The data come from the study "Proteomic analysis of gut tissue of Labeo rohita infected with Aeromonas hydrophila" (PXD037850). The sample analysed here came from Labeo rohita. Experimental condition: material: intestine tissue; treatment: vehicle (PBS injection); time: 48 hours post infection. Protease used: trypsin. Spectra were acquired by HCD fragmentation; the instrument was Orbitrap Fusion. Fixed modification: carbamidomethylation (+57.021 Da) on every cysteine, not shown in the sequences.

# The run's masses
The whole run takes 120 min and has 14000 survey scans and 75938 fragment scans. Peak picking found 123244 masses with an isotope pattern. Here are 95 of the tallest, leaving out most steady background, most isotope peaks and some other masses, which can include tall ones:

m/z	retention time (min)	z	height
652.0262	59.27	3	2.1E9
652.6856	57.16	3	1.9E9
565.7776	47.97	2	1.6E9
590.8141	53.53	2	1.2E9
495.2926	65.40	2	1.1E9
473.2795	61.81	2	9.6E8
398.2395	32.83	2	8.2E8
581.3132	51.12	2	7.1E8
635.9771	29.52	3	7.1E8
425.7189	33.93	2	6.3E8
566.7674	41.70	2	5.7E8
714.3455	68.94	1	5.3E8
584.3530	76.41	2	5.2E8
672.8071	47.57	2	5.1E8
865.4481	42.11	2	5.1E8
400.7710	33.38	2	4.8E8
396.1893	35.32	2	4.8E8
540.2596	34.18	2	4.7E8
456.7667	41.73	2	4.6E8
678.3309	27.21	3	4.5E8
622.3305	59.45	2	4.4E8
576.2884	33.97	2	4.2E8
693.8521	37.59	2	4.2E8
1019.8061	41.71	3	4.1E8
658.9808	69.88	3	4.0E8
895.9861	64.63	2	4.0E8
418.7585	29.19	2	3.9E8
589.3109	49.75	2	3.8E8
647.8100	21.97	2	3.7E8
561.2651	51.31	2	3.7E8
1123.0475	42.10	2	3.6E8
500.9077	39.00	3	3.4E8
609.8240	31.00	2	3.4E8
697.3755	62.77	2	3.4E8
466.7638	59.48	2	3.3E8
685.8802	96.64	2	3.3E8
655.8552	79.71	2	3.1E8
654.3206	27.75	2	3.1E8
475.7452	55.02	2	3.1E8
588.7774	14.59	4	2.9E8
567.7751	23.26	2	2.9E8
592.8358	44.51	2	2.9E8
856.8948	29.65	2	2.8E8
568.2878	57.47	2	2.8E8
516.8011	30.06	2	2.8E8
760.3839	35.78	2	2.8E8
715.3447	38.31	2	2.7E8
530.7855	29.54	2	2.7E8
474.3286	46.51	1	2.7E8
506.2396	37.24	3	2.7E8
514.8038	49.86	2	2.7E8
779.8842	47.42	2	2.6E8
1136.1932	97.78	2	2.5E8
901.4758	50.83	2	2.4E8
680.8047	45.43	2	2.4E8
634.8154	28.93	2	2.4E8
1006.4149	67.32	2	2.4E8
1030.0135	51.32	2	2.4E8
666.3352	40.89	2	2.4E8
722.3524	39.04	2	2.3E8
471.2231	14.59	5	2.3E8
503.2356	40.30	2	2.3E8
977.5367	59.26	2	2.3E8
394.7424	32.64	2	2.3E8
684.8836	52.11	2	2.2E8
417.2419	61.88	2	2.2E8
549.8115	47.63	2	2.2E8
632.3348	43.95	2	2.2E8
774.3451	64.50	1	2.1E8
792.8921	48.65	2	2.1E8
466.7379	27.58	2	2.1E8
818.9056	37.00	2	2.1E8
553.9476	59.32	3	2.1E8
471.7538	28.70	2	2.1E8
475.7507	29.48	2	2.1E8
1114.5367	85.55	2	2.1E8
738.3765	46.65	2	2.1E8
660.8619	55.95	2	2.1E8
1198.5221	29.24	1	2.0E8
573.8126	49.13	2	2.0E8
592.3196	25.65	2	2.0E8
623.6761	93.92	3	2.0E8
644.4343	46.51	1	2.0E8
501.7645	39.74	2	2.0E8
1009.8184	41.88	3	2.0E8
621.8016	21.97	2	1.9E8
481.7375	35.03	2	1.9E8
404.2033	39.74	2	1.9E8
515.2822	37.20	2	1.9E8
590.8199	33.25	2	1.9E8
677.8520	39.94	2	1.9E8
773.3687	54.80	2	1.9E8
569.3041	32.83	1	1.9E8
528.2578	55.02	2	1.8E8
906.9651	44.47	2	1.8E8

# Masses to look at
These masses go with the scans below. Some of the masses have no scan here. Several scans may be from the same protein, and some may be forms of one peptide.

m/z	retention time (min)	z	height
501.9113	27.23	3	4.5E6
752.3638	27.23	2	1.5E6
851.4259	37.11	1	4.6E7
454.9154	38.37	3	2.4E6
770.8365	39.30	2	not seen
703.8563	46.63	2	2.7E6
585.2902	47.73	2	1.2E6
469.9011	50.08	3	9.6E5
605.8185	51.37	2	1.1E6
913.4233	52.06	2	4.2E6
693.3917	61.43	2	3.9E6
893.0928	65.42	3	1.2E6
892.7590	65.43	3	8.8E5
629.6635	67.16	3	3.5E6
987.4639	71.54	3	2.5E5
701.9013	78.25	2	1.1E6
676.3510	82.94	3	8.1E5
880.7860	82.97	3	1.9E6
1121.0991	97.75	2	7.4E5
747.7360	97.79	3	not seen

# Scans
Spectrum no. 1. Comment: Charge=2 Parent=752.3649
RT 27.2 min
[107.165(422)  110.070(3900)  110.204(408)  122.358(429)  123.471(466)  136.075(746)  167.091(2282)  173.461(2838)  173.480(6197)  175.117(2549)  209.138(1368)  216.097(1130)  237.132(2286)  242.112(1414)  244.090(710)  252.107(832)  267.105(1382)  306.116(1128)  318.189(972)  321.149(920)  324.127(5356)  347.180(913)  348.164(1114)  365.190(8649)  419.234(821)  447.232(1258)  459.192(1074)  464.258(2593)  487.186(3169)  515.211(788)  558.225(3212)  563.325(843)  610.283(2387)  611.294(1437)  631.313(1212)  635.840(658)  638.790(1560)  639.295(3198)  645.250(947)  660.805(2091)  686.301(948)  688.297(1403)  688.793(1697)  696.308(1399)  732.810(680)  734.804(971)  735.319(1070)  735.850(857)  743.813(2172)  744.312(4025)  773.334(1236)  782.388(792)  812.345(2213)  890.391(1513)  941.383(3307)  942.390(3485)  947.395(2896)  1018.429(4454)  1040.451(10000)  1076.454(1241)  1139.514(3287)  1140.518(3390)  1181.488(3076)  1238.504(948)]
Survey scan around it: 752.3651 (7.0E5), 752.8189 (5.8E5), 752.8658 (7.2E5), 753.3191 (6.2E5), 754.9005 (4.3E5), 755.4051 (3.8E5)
Sequences that fit: {"INHVVESDSGQYR": "confident"}
From: Basement membrane-specific heparan sulfate proteoglycan core-like protein (ROHU_029862, A0A498LVR7)
Peak identities: imm(H) (110.070), imm(Y) (136.075), y1 (175.117), y2-NH3 (321.149), b3-H2O (347.180), b3-NH3 (348.164), b3 (365.190), b4-NH3 (447.232), b4 (464.258), b5 (563.325), y5 (610.283), y11++ (638.790), y7 (812.345), y8 (941.383), y8 isotope (942.390), y9 (1040.451), y10 (1139.514), y10 isotope (1140.518)

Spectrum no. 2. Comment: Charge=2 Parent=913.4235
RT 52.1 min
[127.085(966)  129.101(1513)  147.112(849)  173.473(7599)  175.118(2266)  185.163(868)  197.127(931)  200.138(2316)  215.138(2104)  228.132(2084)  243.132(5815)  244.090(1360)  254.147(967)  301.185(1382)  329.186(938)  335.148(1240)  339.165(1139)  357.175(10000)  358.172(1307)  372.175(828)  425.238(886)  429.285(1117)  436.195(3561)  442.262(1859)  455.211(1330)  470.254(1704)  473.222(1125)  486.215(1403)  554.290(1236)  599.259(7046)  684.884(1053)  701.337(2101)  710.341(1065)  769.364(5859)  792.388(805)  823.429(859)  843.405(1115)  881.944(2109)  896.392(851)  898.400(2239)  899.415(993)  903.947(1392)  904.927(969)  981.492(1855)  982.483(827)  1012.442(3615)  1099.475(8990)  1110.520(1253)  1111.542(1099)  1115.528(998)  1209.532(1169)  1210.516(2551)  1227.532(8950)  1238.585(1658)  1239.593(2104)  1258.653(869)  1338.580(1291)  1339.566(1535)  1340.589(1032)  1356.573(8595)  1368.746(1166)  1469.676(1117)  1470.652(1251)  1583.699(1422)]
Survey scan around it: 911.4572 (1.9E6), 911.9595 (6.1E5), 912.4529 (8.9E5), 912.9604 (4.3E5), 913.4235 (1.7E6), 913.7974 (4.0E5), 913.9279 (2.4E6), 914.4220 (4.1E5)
Sequences that fit: {"IENLEQSNEGIYTCR": "confident"}
From: Basement membrane-specific heparan sulfate proteoglycan core-like protein (ROHU_029862, A0A498LVR7)
Peak identities: y1 (175.118), int NL-CO (200.138), a2 (215.138), int NL (228.132), b2 (243.132), int EN (244.090), y2 (335.148), b3-H2O (339.165), b3 (357.175), y3 (436.195), a4 (442.262), b4 (470.254), int ENLE (486.215), y4 (599.259), y6 (769.364), y7 (898.400), y8 (1012.442), y9 (1099.475), y10-H2O (1209.532), y10-NH3 (1210.516), y10 (1227.532), y11 (1356.573), y13 (1583.699)

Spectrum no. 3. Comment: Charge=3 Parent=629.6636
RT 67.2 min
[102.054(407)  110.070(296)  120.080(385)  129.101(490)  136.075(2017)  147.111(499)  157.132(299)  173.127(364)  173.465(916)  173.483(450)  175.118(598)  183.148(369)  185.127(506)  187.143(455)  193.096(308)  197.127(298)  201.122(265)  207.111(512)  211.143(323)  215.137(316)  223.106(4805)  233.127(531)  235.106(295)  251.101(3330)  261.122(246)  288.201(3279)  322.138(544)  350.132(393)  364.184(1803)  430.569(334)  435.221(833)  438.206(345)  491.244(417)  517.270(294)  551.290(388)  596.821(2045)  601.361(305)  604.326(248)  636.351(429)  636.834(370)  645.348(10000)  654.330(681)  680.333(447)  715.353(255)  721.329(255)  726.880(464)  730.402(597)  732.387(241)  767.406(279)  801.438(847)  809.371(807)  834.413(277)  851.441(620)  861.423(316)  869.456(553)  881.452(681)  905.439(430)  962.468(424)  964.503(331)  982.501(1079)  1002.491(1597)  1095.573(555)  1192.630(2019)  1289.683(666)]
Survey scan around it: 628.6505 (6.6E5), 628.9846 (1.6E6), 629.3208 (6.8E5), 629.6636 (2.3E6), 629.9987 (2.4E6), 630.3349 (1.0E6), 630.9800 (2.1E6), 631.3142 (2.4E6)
Sequences that fit: {"SYIAYPPLTNIHNDLR": "confident"}
From: Basement membrane-specific heparan sulfate proteoglycan core-like protein (ROHU_029862, A0A498LVR7)
Peak identities: imm(H) (110.070), imm(Y) (136.075), int IA-CO (157.132), y1 (175.118), int PL-CO (183.148), int IA (185.127), int LT-CO (187.143), int LT-H2O (197.127), int AY-CO (207.111), int PL (211.143), int LT (215.137), a2 (223.106), int YP-CO (233.127), int AY (235.106), b2 (251.101), int YP (261.122), y2 (288.201), b3 (364.184), b4 (435.221), y4 (517.270), y10++ (596.821), y11-NH3++ (636.834), y11++ (645.348), y5 (654.330), y12++ (726.880), y6 (767.406), y7 (881.452), y8 (982.501), y9 (1095.573), y10 (1192.630), y11 (1289.683)

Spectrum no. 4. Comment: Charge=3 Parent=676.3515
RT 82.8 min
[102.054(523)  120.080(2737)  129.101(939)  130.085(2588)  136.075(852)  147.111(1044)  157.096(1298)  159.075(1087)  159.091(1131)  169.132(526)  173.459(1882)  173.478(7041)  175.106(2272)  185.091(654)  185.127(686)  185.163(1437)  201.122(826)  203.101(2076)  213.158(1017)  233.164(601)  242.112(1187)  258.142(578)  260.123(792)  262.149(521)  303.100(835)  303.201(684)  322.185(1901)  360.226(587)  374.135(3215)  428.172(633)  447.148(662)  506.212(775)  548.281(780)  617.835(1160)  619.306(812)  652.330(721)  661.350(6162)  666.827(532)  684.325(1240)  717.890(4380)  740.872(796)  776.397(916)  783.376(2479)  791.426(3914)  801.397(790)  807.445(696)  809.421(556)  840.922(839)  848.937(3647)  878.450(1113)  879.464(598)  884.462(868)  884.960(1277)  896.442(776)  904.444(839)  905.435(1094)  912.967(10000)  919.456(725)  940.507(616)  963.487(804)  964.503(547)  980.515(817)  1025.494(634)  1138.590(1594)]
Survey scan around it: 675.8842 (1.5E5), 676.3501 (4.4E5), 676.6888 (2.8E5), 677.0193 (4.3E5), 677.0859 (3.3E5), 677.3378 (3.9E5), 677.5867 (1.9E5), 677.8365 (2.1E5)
Sequences that fit: {"TTGADFISFGLVGGRPEFR": "confident"}
From: Basement membrane-specific heparan sulfate proteoglycan core-like protein (ROHU_029862, A0A498LVR7)
Peak identities: imm(E) (102.054), imm(F) (120.080), int VG-CO (129.101), int VG (157.096), int TG (159.075), a2 (175.106), b2-H2O (185.091), int LV-CO (185.163), int IS (201.122), b2 (203.101), int LV (213.158), b3-H2O (242.112), b3 (260.123), y2 (322.185), b5-H2O (428.172), y4 (548.281), y11++ (617.835), y12++ (661.350), y13++ (717.890), y14++ (791.426), y7-NH3 (801.397), y15++ (848.937), y16++ (884.462), y16++ isotope (884.960), y17-NH3++ (904.444), y17++ (912.967), y18++ (963.487)

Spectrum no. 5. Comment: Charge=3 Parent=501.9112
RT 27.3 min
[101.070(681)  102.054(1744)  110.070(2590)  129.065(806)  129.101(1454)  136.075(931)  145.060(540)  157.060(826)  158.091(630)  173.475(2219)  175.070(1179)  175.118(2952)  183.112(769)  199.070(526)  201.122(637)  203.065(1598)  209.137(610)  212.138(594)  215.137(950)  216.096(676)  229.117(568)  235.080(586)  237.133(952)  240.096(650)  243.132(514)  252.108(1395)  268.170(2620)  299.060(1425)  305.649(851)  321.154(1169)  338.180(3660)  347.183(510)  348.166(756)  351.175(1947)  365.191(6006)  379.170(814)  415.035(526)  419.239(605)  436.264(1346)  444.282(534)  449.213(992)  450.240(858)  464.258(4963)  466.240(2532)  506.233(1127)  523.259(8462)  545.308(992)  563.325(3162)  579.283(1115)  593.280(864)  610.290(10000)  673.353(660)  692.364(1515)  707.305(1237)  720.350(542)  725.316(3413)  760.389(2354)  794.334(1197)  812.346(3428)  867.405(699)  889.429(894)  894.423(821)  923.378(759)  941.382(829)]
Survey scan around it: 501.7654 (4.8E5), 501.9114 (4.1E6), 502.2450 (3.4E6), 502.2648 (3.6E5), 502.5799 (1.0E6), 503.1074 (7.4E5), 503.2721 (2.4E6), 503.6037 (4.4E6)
The same neutral mass as scan 1, at another charge and at about the same time. Shared peaks include scan 1's b3, b4, b5, y1, y5, y7 and y8.
Sequences that fit: {"INHVVESDSGQYR": "confident"}
From: Basement membrane-specific heparan sulfate proteoglycan core-like protein (ROHU_029862, A0A498LVR7)
Peak identities: imm(Q) (101.070), imm(E) (102.054), imm(H) (110.070), imm(Y) (136.075), int SG (145.060), y1-NH3 (158.091), int SD-CO (175.070), y1 (175.118), int VE-CO (201.122), int SD (203.065), int HV-CO (209.137), int VE (229.117), int HV (237.133), int NH (252.108), y5++ (305.649), y2-NH3 (321.154), y2 (338.180), b3-H2O (347.183), b3-NH3 (348.166), int NHV (351.175), b3 (365.191), a4 (436.264), y3-NH3 (449.213), int NHVV (450.240), b4 (464.258), y3 (466.240), y4-NH3 (506.233), y4 (523.259), b5 (563.325), y5 (610.290), b6 (692.364), y6-H2O (707.305), y6 (725.316), y7-H2O (794.334), y7 (812.346), b8 (894.423), y8-H2O (923.378), y8 (941.382)

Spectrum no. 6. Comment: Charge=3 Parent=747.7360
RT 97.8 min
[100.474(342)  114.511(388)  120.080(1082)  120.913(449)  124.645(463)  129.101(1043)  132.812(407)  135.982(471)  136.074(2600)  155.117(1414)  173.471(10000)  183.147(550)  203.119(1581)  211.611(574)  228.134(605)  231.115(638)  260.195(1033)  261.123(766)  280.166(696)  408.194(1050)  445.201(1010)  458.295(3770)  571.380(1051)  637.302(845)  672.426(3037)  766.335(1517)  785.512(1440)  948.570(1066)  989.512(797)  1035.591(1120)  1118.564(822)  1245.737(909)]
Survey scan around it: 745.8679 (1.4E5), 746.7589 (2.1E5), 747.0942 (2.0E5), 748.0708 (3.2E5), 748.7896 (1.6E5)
Sequences that fit: {"VMPYFTQEPLSYLTLPTIK": "confident"}
From: Basement membrane-specific heparan sulfate proteoglycan core-like protein (ROHU_029862, A0A498LVR7)
Peak identities: imm(F) (120.080), y1-H2O (129.101), imm(Y) (136.074), a2 (203.119), b2 (231.115), y2 (260.195), int PY (261.123), y4 (458.295), y5 (571.380), y6 (672.426), int PYFTQE (766.335), y7 (785.512), y8 (948.570), y11 (1245.737)

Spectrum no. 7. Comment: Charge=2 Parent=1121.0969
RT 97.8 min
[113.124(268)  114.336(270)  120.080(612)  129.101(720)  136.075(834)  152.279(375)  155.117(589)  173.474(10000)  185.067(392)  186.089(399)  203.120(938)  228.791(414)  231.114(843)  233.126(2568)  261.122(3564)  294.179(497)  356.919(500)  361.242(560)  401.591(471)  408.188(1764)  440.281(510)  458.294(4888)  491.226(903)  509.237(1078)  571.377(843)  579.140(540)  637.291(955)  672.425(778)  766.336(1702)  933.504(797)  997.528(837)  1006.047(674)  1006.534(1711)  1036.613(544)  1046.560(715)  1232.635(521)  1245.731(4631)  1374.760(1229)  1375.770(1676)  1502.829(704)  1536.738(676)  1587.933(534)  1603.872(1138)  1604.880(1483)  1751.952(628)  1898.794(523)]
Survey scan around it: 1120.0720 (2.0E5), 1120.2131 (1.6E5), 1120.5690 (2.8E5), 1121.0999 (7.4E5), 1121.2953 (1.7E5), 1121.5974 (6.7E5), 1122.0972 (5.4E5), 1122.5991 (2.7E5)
The same neutral mass as scan 6, in a different charge state and at about the same time. Shared peaks include that scan's b2, y4, y5, y6 and y11.
Sequences that fit: {"VMPYFTQEPLSYLTLPTIK": "confident"}
From: Basement membrane-specific heparan sulfate proteoglycan core-like protein (ROHU_029862, A0A498LVR7)
Peak identities: imm(F) (120.080), y1-H2O (129.101), imm(Y) (136.075), a2 (203.120), b2 (231.114), y3 (361.242), int PYF (408.188), y4-H2O (440.281), y4 (458.294), b4 (491.226), int PYFT (509.237), y5 (571.377), int PYFTQ (637.291), y6 (672.425), int PYFTQE (766.336), y17-NH3++ (997.528), y17++ (1006.047), y11 (1245.731), y12 (1374.760), y12 isotope (1375.770), y13 (1502.829), y14 (1603.872), y14 isotope (1604.880)

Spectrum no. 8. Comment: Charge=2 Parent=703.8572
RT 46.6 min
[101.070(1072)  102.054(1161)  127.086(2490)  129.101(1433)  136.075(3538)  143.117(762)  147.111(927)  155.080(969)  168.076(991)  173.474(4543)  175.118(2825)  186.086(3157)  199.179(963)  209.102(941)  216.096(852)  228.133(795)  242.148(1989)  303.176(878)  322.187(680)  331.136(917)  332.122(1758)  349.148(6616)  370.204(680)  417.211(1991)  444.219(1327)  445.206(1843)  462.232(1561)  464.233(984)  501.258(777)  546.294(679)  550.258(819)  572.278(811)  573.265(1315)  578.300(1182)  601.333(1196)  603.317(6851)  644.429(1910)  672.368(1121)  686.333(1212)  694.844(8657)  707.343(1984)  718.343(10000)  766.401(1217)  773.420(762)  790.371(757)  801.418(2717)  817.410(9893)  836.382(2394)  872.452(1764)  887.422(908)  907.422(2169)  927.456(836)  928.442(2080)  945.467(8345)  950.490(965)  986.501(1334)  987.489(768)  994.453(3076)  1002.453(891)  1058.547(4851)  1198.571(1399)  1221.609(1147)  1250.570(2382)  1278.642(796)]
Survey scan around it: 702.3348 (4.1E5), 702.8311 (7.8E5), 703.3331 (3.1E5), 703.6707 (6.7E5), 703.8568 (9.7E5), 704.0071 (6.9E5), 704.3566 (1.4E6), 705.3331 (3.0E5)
Sequences that fit: {"QGYLQVDGGSVQR": "confident"}
From: Basement membrane-specific heparan sulfate proteoglycan core-like protein (ROHU_029862, A0A498LVR7)
Peak identities: a1 (101.070), imm(Y) (136.075), b2-H2O (168.076), y1 (175.118), b2 (186.086), int QV (228.133), int LQ (242.148), y2 (303.176), b3-H2O (331.136), b3-NH3 (332.122), b3 (349.148), b4-H2O (444.219), b4-NH3 (445.206), b4 (462.232), y9-H2O++ (464.233), y5 (546.294), b5-H2O (572.278), b5-NH3 (573.265), y6 (603.317), p-H2O++ (694.844), y7 (718.343), y8 (817.410), y9-H2O (927.456), y9-NH3 (928.442), y9 (945.467), y10 (1058.547), y11 (1221.609), y12 (1278.642)

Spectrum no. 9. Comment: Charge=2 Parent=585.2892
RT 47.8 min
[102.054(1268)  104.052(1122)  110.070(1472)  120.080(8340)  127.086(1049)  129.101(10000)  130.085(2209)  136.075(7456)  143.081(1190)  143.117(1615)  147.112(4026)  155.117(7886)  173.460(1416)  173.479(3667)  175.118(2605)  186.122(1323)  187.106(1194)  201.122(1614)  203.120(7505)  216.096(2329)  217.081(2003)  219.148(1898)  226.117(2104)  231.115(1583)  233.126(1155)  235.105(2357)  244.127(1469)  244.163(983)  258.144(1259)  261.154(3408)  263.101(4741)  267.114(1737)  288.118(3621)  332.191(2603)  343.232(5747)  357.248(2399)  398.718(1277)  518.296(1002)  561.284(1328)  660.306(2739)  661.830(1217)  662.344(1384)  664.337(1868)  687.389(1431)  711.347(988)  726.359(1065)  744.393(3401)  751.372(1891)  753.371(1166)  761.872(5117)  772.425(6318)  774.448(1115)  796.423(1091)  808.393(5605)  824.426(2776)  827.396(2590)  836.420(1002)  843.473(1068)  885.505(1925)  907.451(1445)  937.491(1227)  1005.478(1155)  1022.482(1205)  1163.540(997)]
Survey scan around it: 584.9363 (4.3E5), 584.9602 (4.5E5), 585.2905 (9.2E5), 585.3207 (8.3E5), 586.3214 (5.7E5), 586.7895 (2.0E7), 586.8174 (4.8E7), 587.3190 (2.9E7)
Sequences that fit: {"FDVGSGM[Oxidation]ATIR": "probable"}
From: Basement membrane-specific heparan sulfate proteoglycan core-like protein (ROHU_029862, A0A498LVR7)
Peak identities: imm(M) (104.052), imm(F) (120.080), y1 (175.118), a2 (235.105), b2 (263.101), y6 (664.337), y8-CH4SO (744.393), y7 (751.372), y8 (808.393), y9 (907.451), y10 (1022.482)

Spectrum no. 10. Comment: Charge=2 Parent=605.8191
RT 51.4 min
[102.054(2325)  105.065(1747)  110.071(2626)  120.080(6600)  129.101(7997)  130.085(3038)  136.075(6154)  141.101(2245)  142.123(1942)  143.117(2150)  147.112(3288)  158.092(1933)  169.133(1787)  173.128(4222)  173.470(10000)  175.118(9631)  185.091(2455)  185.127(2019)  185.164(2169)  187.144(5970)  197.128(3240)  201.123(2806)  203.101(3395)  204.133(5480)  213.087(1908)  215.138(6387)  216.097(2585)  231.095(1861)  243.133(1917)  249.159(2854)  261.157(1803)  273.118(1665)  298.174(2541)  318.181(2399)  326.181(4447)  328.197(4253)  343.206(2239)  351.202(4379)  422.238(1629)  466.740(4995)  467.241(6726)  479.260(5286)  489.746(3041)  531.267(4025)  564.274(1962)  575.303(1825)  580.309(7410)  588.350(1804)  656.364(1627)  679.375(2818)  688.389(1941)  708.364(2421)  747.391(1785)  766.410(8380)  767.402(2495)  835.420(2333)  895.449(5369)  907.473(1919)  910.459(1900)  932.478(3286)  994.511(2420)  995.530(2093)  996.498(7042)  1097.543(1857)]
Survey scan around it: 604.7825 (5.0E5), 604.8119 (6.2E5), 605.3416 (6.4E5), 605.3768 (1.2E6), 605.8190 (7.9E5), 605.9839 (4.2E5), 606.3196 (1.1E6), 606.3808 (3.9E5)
Sequences that fit: {"TLSLTDASQFK": "possible"}
From: Unconventional myosin-VIIa-like protein (ROHU_031617, A0A498LTI6), if the peptide is right
Peak identities: imm(F) (120.080), y1-H2O (129.101), y1-NH3 (130.085), y1 (147.112), a2 (187.144), b2-H2O (197.128), b2 (215.138), y3 (422.238), y9-H2O++ (489.746), y5 (580.309), y9 (996.498)

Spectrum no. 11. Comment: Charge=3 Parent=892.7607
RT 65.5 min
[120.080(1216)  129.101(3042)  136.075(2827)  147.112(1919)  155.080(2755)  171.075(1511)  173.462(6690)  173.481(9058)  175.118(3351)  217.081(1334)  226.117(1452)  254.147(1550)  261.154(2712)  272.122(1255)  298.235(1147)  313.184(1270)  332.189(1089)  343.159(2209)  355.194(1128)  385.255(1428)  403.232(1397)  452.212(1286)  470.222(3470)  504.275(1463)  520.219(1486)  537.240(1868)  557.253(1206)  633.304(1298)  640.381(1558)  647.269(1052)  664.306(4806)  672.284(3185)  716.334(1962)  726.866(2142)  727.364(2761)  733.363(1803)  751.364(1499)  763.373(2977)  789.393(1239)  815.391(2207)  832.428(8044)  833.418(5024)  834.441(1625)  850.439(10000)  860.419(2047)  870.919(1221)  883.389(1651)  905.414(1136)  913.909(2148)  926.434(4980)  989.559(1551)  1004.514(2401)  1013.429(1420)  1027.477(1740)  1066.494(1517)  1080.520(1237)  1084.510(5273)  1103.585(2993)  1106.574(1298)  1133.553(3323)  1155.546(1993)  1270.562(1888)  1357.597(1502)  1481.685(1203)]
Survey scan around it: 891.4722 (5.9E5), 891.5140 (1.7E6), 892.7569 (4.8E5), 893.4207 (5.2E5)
Sequences that fit: {"QDGHVLTVPGVTDSDAGTYVCTAANK": "confident"}
From: Basement membrane-specific heparan sulfate proteoglycan core-like protein (ROHU_029862, A0A498LVR7)
Peak identities: y1-H2O (129.101), imm(Y) (136.075), y1 (147.112), int PG (155.080), int TD (217.081), int VPG (254.147), y2 (261.154), y3 (332.189), int TVPG (355.194), y4 (403.232), int PGVTD (470.222), y5 (504.275), b5-NH3 (520.219), b5 (537.240), int PGVTDS (557.253), b6-NH3 (633.304), y6 (664.306), b7-H2O (733.363), b7 (751.364), y7 (763.373), b8-H2O (832.428), b8-NH3 (833.418), b8 (850.439), y18++ (913.909), y8 (926.434), b10 (1004.514), y9 (1027.477), y10-H2O (1066.494), y10 (1084.510), b11 (1103.585), y11 (1155.546), y12 (1270.562), y13 (1357.597)

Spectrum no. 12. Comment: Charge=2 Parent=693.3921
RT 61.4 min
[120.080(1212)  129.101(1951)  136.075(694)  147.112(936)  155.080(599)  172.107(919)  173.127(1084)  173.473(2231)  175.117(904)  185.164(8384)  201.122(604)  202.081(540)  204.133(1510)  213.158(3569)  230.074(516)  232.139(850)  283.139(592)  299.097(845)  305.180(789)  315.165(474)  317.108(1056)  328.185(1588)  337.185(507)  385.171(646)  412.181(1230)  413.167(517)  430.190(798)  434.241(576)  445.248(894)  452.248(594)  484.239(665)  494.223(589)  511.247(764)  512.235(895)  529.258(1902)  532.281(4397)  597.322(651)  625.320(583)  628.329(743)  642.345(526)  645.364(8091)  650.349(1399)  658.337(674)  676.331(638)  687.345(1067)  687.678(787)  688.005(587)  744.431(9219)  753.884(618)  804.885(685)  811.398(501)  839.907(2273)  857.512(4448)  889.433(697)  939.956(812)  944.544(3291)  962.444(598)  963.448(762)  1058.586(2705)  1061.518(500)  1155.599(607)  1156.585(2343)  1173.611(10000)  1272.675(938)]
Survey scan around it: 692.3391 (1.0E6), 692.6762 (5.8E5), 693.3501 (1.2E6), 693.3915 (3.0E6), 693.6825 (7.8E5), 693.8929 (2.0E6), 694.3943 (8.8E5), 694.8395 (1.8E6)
Sequences that fit: {"IVDNSLVLSNVGR": "confident"}
From: Basement membrane-specific heparan sulfate proteoglycan core-like protein (ROHU_029862, A0A498LVR7)
Peak identities: int SL-CO (173.127), y1 (175.117), a2 (185.164), int SL (201.122), int NS (202.081), b2 (213.158), int DN (230.074), y2 (232.139), int DNS-H2O (299.097), int NSL (315.165), int DNS (317.108), b3 (328.185), int DNSL (430.190), y4 (445.248), b5-H2O (511.247), b5-NH3 (512.235), b5 (529.258), y5 (532.281), b6-NH3 (625.320), y6-NH3 (628.329), b6 (642.345), y6 (645.364), y7 (744.431), y8 (857.512), y9 (944.544), y10 (1058.586), y11-H2O (1155.599), y11-NH3 (1156.585), y11 (1173.611), y12 (1272.675)

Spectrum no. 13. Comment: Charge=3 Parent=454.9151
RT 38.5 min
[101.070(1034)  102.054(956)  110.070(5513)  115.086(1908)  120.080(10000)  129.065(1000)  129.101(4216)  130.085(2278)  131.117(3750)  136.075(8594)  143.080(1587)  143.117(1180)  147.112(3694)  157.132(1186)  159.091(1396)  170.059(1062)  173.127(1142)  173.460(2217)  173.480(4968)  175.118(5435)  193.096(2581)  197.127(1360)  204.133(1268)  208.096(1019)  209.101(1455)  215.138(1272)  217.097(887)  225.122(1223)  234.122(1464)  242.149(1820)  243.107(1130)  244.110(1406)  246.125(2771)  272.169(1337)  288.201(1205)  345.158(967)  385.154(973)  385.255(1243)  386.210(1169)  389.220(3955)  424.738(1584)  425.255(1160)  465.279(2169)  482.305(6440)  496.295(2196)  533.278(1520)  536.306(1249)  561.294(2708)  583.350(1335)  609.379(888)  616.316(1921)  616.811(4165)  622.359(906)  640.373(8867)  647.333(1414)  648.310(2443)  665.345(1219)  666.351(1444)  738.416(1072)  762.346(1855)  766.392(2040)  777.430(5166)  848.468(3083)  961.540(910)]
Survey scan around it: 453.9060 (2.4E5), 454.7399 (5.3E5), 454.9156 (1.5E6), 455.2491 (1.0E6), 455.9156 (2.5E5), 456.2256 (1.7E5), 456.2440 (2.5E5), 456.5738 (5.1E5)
Sequences that fit: {"LQCLAHGTPPLR": "confident"}
From: Basement membrane-specific heparan sulfate proteoglycan core-like protein (ROHU_029862, A0A498LVR7)
Peak identities: imm(Q) (101.070), imm(H) (110.070), y1 (175.118), int AH (209.101), b2-NH3 (225.122), b2 (242.149), y2 (288.201), int CLA (345.158), b3-NH3 (385.154), y3 (385.255), y7++ (389.220), y8++ (424.738), y4-NH3 (465.279), y4 (482.305), y10++ (561.294), y5 (583.350), y11-H2O++ (616.316), y11-NH3++ (616.811), y6-H2O (622.359), y6 (640.373), y7 (777.430), y8 (848.468)

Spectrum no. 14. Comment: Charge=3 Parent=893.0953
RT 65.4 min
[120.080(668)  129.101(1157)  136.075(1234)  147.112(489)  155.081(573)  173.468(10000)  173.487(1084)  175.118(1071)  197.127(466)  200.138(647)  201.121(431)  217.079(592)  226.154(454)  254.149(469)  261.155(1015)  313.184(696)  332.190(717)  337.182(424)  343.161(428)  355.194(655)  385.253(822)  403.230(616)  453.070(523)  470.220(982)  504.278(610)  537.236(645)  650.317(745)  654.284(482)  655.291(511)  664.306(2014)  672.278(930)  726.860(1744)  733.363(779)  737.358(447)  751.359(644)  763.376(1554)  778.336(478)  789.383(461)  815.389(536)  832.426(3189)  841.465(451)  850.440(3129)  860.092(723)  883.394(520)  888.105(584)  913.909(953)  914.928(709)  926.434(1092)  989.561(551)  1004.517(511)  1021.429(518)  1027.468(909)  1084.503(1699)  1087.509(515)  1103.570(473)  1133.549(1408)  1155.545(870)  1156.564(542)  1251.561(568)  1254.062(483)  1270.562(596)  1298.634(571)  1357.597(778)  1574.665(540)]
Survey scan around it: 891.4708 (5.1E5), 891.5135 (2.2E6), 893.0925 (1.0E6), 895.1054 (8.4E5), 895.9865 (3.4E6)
Sequences that fit: {"QDGHVLTVPGVTDSDAGTYVCTAANK isolated at M+1": "confident"}
From: Basement membrane-specific heparan sulfate proteoglycan core-like protein (ROHU_029862, A0A498LVR7)
Peak identities: y1-H2O (129.101), imm(Y) (136.075), y1 (147.112), int PG (155.081), int VP (197.127), int TV (201.121), int TD (217.079), int VPG (254.149), y2 (261.155), y3 (332.190), int TVPG (355.194), y4 (403.230), int PGVTD (470.220), y5 (504.278), b5 (537.236), b6 (650.317), y6 (664.306), b7-H2O (733.363), b7 (751.359), y7 (763.376), y15-H2O++ (778.336), b8-H2O (832.426), b8 (850.440), y18++ (913.909), y8 (926.434), b10 (1004.517), y9 (1027.468), y10 (1084.503), b11 (1103.570), y11 (1155.545), y12 (1270.562), y13 (1357.597)

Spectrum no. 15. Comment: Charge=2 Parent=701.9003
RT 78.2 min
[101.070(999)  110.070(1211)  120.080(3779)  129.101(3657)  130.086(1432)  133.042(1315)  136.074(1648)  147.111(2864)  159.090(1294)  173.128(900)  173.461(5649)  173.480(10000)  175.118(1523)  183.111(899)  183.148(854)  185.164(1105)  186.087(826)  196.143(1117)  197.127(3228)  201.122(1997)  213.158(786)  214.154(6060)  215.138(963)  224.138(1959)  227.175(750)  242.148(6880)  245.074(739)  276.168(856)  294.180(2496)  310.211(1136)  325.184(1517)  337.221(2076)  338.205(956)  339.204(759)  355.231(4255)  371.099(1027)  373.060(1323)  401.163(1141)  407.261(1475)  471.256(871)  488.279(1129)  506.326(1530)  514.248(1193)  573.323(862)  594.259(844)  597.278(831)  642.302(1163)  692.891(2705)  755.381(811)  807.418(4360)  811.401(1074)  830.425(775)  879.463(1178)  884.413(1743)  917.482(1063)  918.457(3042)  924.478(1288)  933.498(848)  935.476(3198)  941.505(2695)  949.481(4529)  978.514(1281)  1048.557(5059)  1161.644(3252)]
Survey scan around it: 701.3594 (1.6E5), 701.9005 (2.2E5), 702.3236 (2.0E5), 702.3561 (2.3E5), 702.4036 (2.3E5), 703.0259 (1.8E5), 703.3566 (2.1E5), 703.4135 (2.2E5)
Sequences that fit: {"QLIIQGDEVIFK": "confident"}
From: Basement membrane-specific heparan sulfate proteoglycan core-like protein (ROHU_029862, A0A498LVR7)
Peak identities: a1 (101.070), imm(F) (120.080), y1-H2O (129.101), y1-NH3 (130.086), y1 (147.111), int VI-CO (185.164), int QG (186.087), int VI (213.158), a2 (214.154), b2-H2O (224.138), int LI (227.175), b2 (242.148), int DE (245.074), y2-H2O (276.168), y2 (294.180), b3-H2O (337.221), b3-NH3 (338.205), b3 (355.231), int GDEV (401.163), y3 (407.261), y4 (506.326), p-H2O++ (692.891), y7 (807.418), y8-NH3 (918.457), y8 (935.476), b9-H2O (978.514), y9 (1048.557), y10 (1161.644)

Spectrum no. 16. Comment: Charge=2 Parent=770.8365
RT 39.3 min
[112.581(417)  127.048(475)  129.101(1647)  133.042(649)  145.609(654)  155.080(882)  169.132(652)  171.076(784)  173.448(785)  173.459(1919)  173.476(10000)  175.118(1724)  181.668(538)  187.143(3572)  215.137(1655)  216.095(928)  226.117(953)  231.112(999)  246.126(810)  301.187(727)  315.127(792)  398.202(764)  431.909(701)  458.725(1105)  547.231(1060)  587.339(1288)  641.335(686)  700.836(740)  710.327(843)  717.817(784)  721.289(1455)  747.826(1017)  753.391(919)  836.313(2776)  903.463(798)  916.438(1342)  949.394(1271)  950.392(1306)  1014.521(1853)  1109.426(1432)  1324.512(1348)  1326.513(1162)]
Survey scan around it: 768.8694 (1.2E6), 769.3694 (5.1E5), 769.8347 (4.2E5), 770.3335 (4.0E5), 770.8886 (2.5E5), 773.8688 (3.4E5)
Sequences that fit: {"TISQCIDSSPCDR isolated at M+2": "confident"}
From: Basement membrane-specific heparan sulfate proteoglycan core-like protein (ROHU_029862, A0A498LVR7)
Peak identities: imm(C(cam)) (133.042), y1 (175.118), a2 (187.143), b2 (215.137), y4 (547.231), y6 (721.289), y7 (836.313), y8 (949.394), y8 isotope (950.392), y9 (1109.426), y11 (1324.512)

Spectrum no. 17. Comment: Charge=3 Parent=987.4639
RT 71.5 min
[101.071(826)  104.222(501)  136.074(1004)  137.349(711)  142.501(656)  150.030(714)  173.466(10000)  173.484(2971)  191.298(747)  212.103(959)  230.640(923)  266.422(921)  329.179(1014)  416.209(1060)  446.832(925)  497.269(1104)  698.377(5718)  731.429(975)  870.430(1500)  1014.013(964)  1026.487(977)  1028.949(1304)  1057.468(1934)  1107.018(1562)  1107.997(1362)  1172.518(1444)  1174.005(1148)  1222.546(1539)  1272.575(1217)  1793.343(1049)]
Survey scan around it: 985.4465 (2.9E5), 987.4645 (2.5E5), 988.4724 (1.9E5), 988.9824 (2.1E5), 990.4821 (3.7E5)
Sequences that fit: {"TSVQTVMVGNSVEFECHAIGDPEPTVR isolated at M+1": "possible", "TSVQ[Deamidated]TVMVGNSVEFECHAIGDPEPTVR": "unlikely"}
A deamidated peptide is hard to tell from a heavier isotope of the unmodified one.
From: Basement membrane-specific heparan sulfate proteoglycan core-like protein (ROHU_029862, A0A498LVR7), if the peptide is right
Peak identities (first sequence): imm(Q) (101.071), int VQT (329.179), b4 (416.209), y6 (698.377), y8 (870.430), y18++ (1028.949), y19++ (1057.468), y20++ (1107.018), y21++ (1172.518), y23++ (1272.575)

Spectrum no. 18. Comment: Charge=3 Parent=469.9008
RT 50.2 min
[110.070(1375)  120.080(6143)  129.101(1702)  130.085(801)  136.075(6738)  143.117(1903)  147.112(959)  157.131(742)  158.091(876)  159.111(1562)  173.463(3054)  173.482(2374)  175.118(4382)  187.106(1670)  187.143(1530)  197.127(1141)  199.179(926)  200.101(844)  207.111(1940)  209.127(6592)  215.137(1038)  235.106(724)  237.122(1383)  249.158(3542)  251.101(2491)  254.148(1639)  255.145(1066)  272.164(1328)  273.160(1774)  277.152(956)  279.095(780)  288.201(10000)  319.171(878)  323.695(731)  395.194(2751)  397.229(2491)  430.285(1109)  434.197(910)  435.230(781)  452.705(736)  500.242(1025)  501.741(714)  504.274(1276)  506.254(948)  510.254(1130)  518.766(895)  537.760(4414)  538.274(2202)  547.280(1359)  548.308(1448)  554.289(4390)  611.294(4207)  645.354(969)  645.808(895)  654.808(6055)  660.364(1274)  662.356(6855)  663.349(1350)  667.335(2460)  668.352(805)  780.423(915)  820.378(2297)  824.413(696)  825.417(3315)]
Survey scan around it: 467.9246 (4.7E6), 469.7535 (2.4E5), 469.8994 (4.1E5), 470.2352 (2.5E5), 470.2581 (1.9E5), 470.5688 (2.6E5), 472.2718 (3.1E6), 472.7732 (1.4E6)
Sequences that fit: {"VSFGLDEDDRVR": "confident"}
From: MICOS complex subunit mic25a (H4Q32_015542, A0ABQ8LFT4)
Peak identities: imm(F) (120.080), y1-NH3 (158.091), a2 (159.111), y1 (175.118), b2 (187.106), y4++ (273.160), y6++ (395.194), y3 (430.285), y7++ (452.705), y8-H2O++ (500.242), b5 (504.274), y9++ (537.760), y10++ (611.294), y11-H2O++ (645.808), y11++ (654.808)
Probable co-eluting peptide: DYLIDGSR (2+), giving b2 (279.095), y3 (319.171), y4 (434.197), y5 (547.280), y6 (660.364)

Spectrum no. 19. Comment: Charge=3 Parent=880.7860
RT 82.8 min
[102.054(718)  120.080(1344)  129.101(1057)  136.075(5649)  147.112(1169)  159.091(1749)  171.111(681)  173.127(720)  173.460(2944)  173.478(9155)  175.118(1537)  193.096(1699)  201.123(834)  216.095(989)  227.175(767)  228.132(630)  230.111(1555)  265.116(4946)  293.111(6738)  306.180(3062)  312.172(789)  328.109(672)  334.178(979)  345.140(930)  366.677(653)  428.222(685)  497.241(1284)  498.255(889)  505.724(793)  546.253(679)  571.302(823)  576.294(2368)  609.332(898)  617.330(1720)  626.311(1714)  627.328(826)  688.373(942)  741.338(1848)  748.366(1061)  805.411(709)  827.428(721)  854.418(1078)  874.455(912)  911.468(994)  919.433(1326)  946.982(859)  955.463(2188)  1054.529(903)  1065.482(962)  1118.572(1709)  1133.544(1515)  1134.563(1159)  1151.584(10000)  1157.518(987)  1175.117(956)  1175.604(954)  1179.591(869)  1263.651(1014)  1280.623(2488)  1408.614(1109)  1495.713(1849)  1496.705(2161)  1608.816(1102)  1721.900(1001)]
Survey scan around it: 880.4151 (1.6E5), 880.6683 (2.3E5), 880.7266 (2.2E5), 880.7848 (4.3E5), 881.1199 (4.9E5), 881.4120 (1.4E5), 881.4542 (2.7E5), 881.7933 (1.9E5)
Sequences that fit: {"YELGTGQAVLLSQEPVTLDQWHR": "confident"}
From: Basement membrane-specific heparan sulfate proteoglycan core-like protein (ROHU_029862, A0A498LVR7)
Peak identities: imm(E) (102.054), imm(Y) (136.075), imm(W) (159.091), int LG (171.111), int LS-CO (173.127), y1 (175.118), int LS (201.123), int SQ (216.095), int LL (227.175), a2 (265.116), b2 (293.111), y2 (312.172), int SQE (345.140), y3 (498.255), b5-H2O (546.253), y9++ (576.294), y4 (626.311), y5 (741.338), y12++ (748.366), y6 (854.418), b9 (919.433), y7 (955.463), y8 (1054.529), y9-NH3 (1134.563), y9 (1151.584), y10 (1280.623), y12 (1495.713), y12 isotope (1496.705), y13 (1608.816), y14 (1721.900)

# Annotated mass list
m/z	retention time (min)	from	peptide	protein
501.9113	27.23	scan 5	INHVVESDSGQYR	Basement membrane-specific heparan sulfate proteoglycan core-like protein (A0A498LVR7)
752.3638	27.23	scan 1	INHVVESDSGQYR	Basement membrane-specific heparan sulfate proteoglycan core-like protein (A0A498LVR7)
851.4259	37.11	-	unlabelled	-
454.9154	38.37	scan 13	LQCLAHGTPPLR	Basement membrane-specific heparan sulfate proteoglycan core-like protein (A0A498LVR7)
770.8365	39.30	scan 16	TISQCIDSSPCDR isolated at M+2	Basement membrane-specific heparan sulfate proteoglycan core-like protein (A0A498LVR7)
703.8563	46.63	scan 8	QGYLQVDGGSVQR	Basement membrane-specific heparan sulfate proteoglycan core-like protein (A0A498LVR7)
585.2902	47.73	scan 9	FDVGSGM[Oxidation]ATIR	Basement membrane-specific heparan sulfate proteoglycan core-like protein (A0A498LVR7)
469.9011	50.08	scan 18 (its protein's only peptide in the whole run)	VSFGLDEDDRVR	MICOS complex subunit mic25a (A0ABQ8LFT4) (rests on one peptide)
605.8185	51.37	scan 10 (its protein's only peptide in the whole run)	TLSLTDASQFK (uncertain)	Unconventional myosin-VIIa-like protein (A0A498LTI6), if the peptide is right (rests on one peptide)
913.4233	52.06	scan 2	IENLEQSNEGIYTCR	Basement membrane-specific heparan sulfate proteoglycan core-like protein (A0A498LVR7)
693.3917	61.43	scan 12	IVDNSLVLSNVGR	Basement membrane-specific heparan sulfate proteoglycan core-like protein (A0A498LVR7)
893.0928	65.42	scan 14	QDGHVLTVPGVTDSDAGTYVCTAANK isolated at M+1	Basement membrane-specific heparan sulfate proteoglycan core-like protein (A0A498LVR7)
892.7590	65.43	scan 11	QDGHVLTVPGVTDSDAGTYVCTAANK	Basement membrane-specific heparan sulfate proteoglycan core-like protein (A0A498LVR7)
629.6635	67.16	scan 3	SYIAYPPLTNIHNDLR	Basement membrane-specific heparan sulfate proteoglycan core-like protein (A0A498LVR7)
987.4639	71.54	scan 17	TSVQTVMVGNSVEFECHAIGDPEPTVR isolated at M+1 (only a guess)	Basement membrane-specific heparan sulfate proteoglycan core-like protein (A0A498LVR7), if the peptide is right
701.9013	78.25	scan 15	QLIIQGDEVIFK	Basement membrane-specific heparan sulfate proteoglycan core-like protein (A0A498LVR7)
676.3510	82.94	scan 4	TTGADFISFGLVGGRPEFR	Basement membrane-specific heparan sulfate proteoglycan core-like protein (A0A498LVR7)
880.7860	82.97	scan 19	YELGTGQAVLLSQEPVTLDQWHR	Basement membrane-specific heparan sulfate proteoglycan core-like protein (A0A498LVR7)
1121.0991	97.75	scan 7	VMPYFTQEPLSYLTLPTIK	Basement membrane-specific heparan sulfate proteoglycan core-like protein (A0A498LVR7)
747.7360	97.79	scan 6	VMPYFTQEPLSYLTLPTIK	Basement membrane-specific heparan sulfate proteoglycan core-like protein (A0A498LVR7)

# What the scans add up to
- Scans 1, 2, 3, 4, 5, 6, 7, 8, 9, 11, 12, 13, 14, 15, 16 and 19: 13 peptides of Basement membrane-specific heparan sulfate proteoglycan core-like protein (ROHU_029862, A0A498LVR7). These scans cover residues 2272-2284, 2332-2343, 2453-2467, 2542-2554, 2622-2647, 2663-2681, 2710-2739, 2815-2826, 2930-2945, 2986-3008, 3091-3103 and 3228-3240 of its 4480 residues. Scan 17 may belong here too.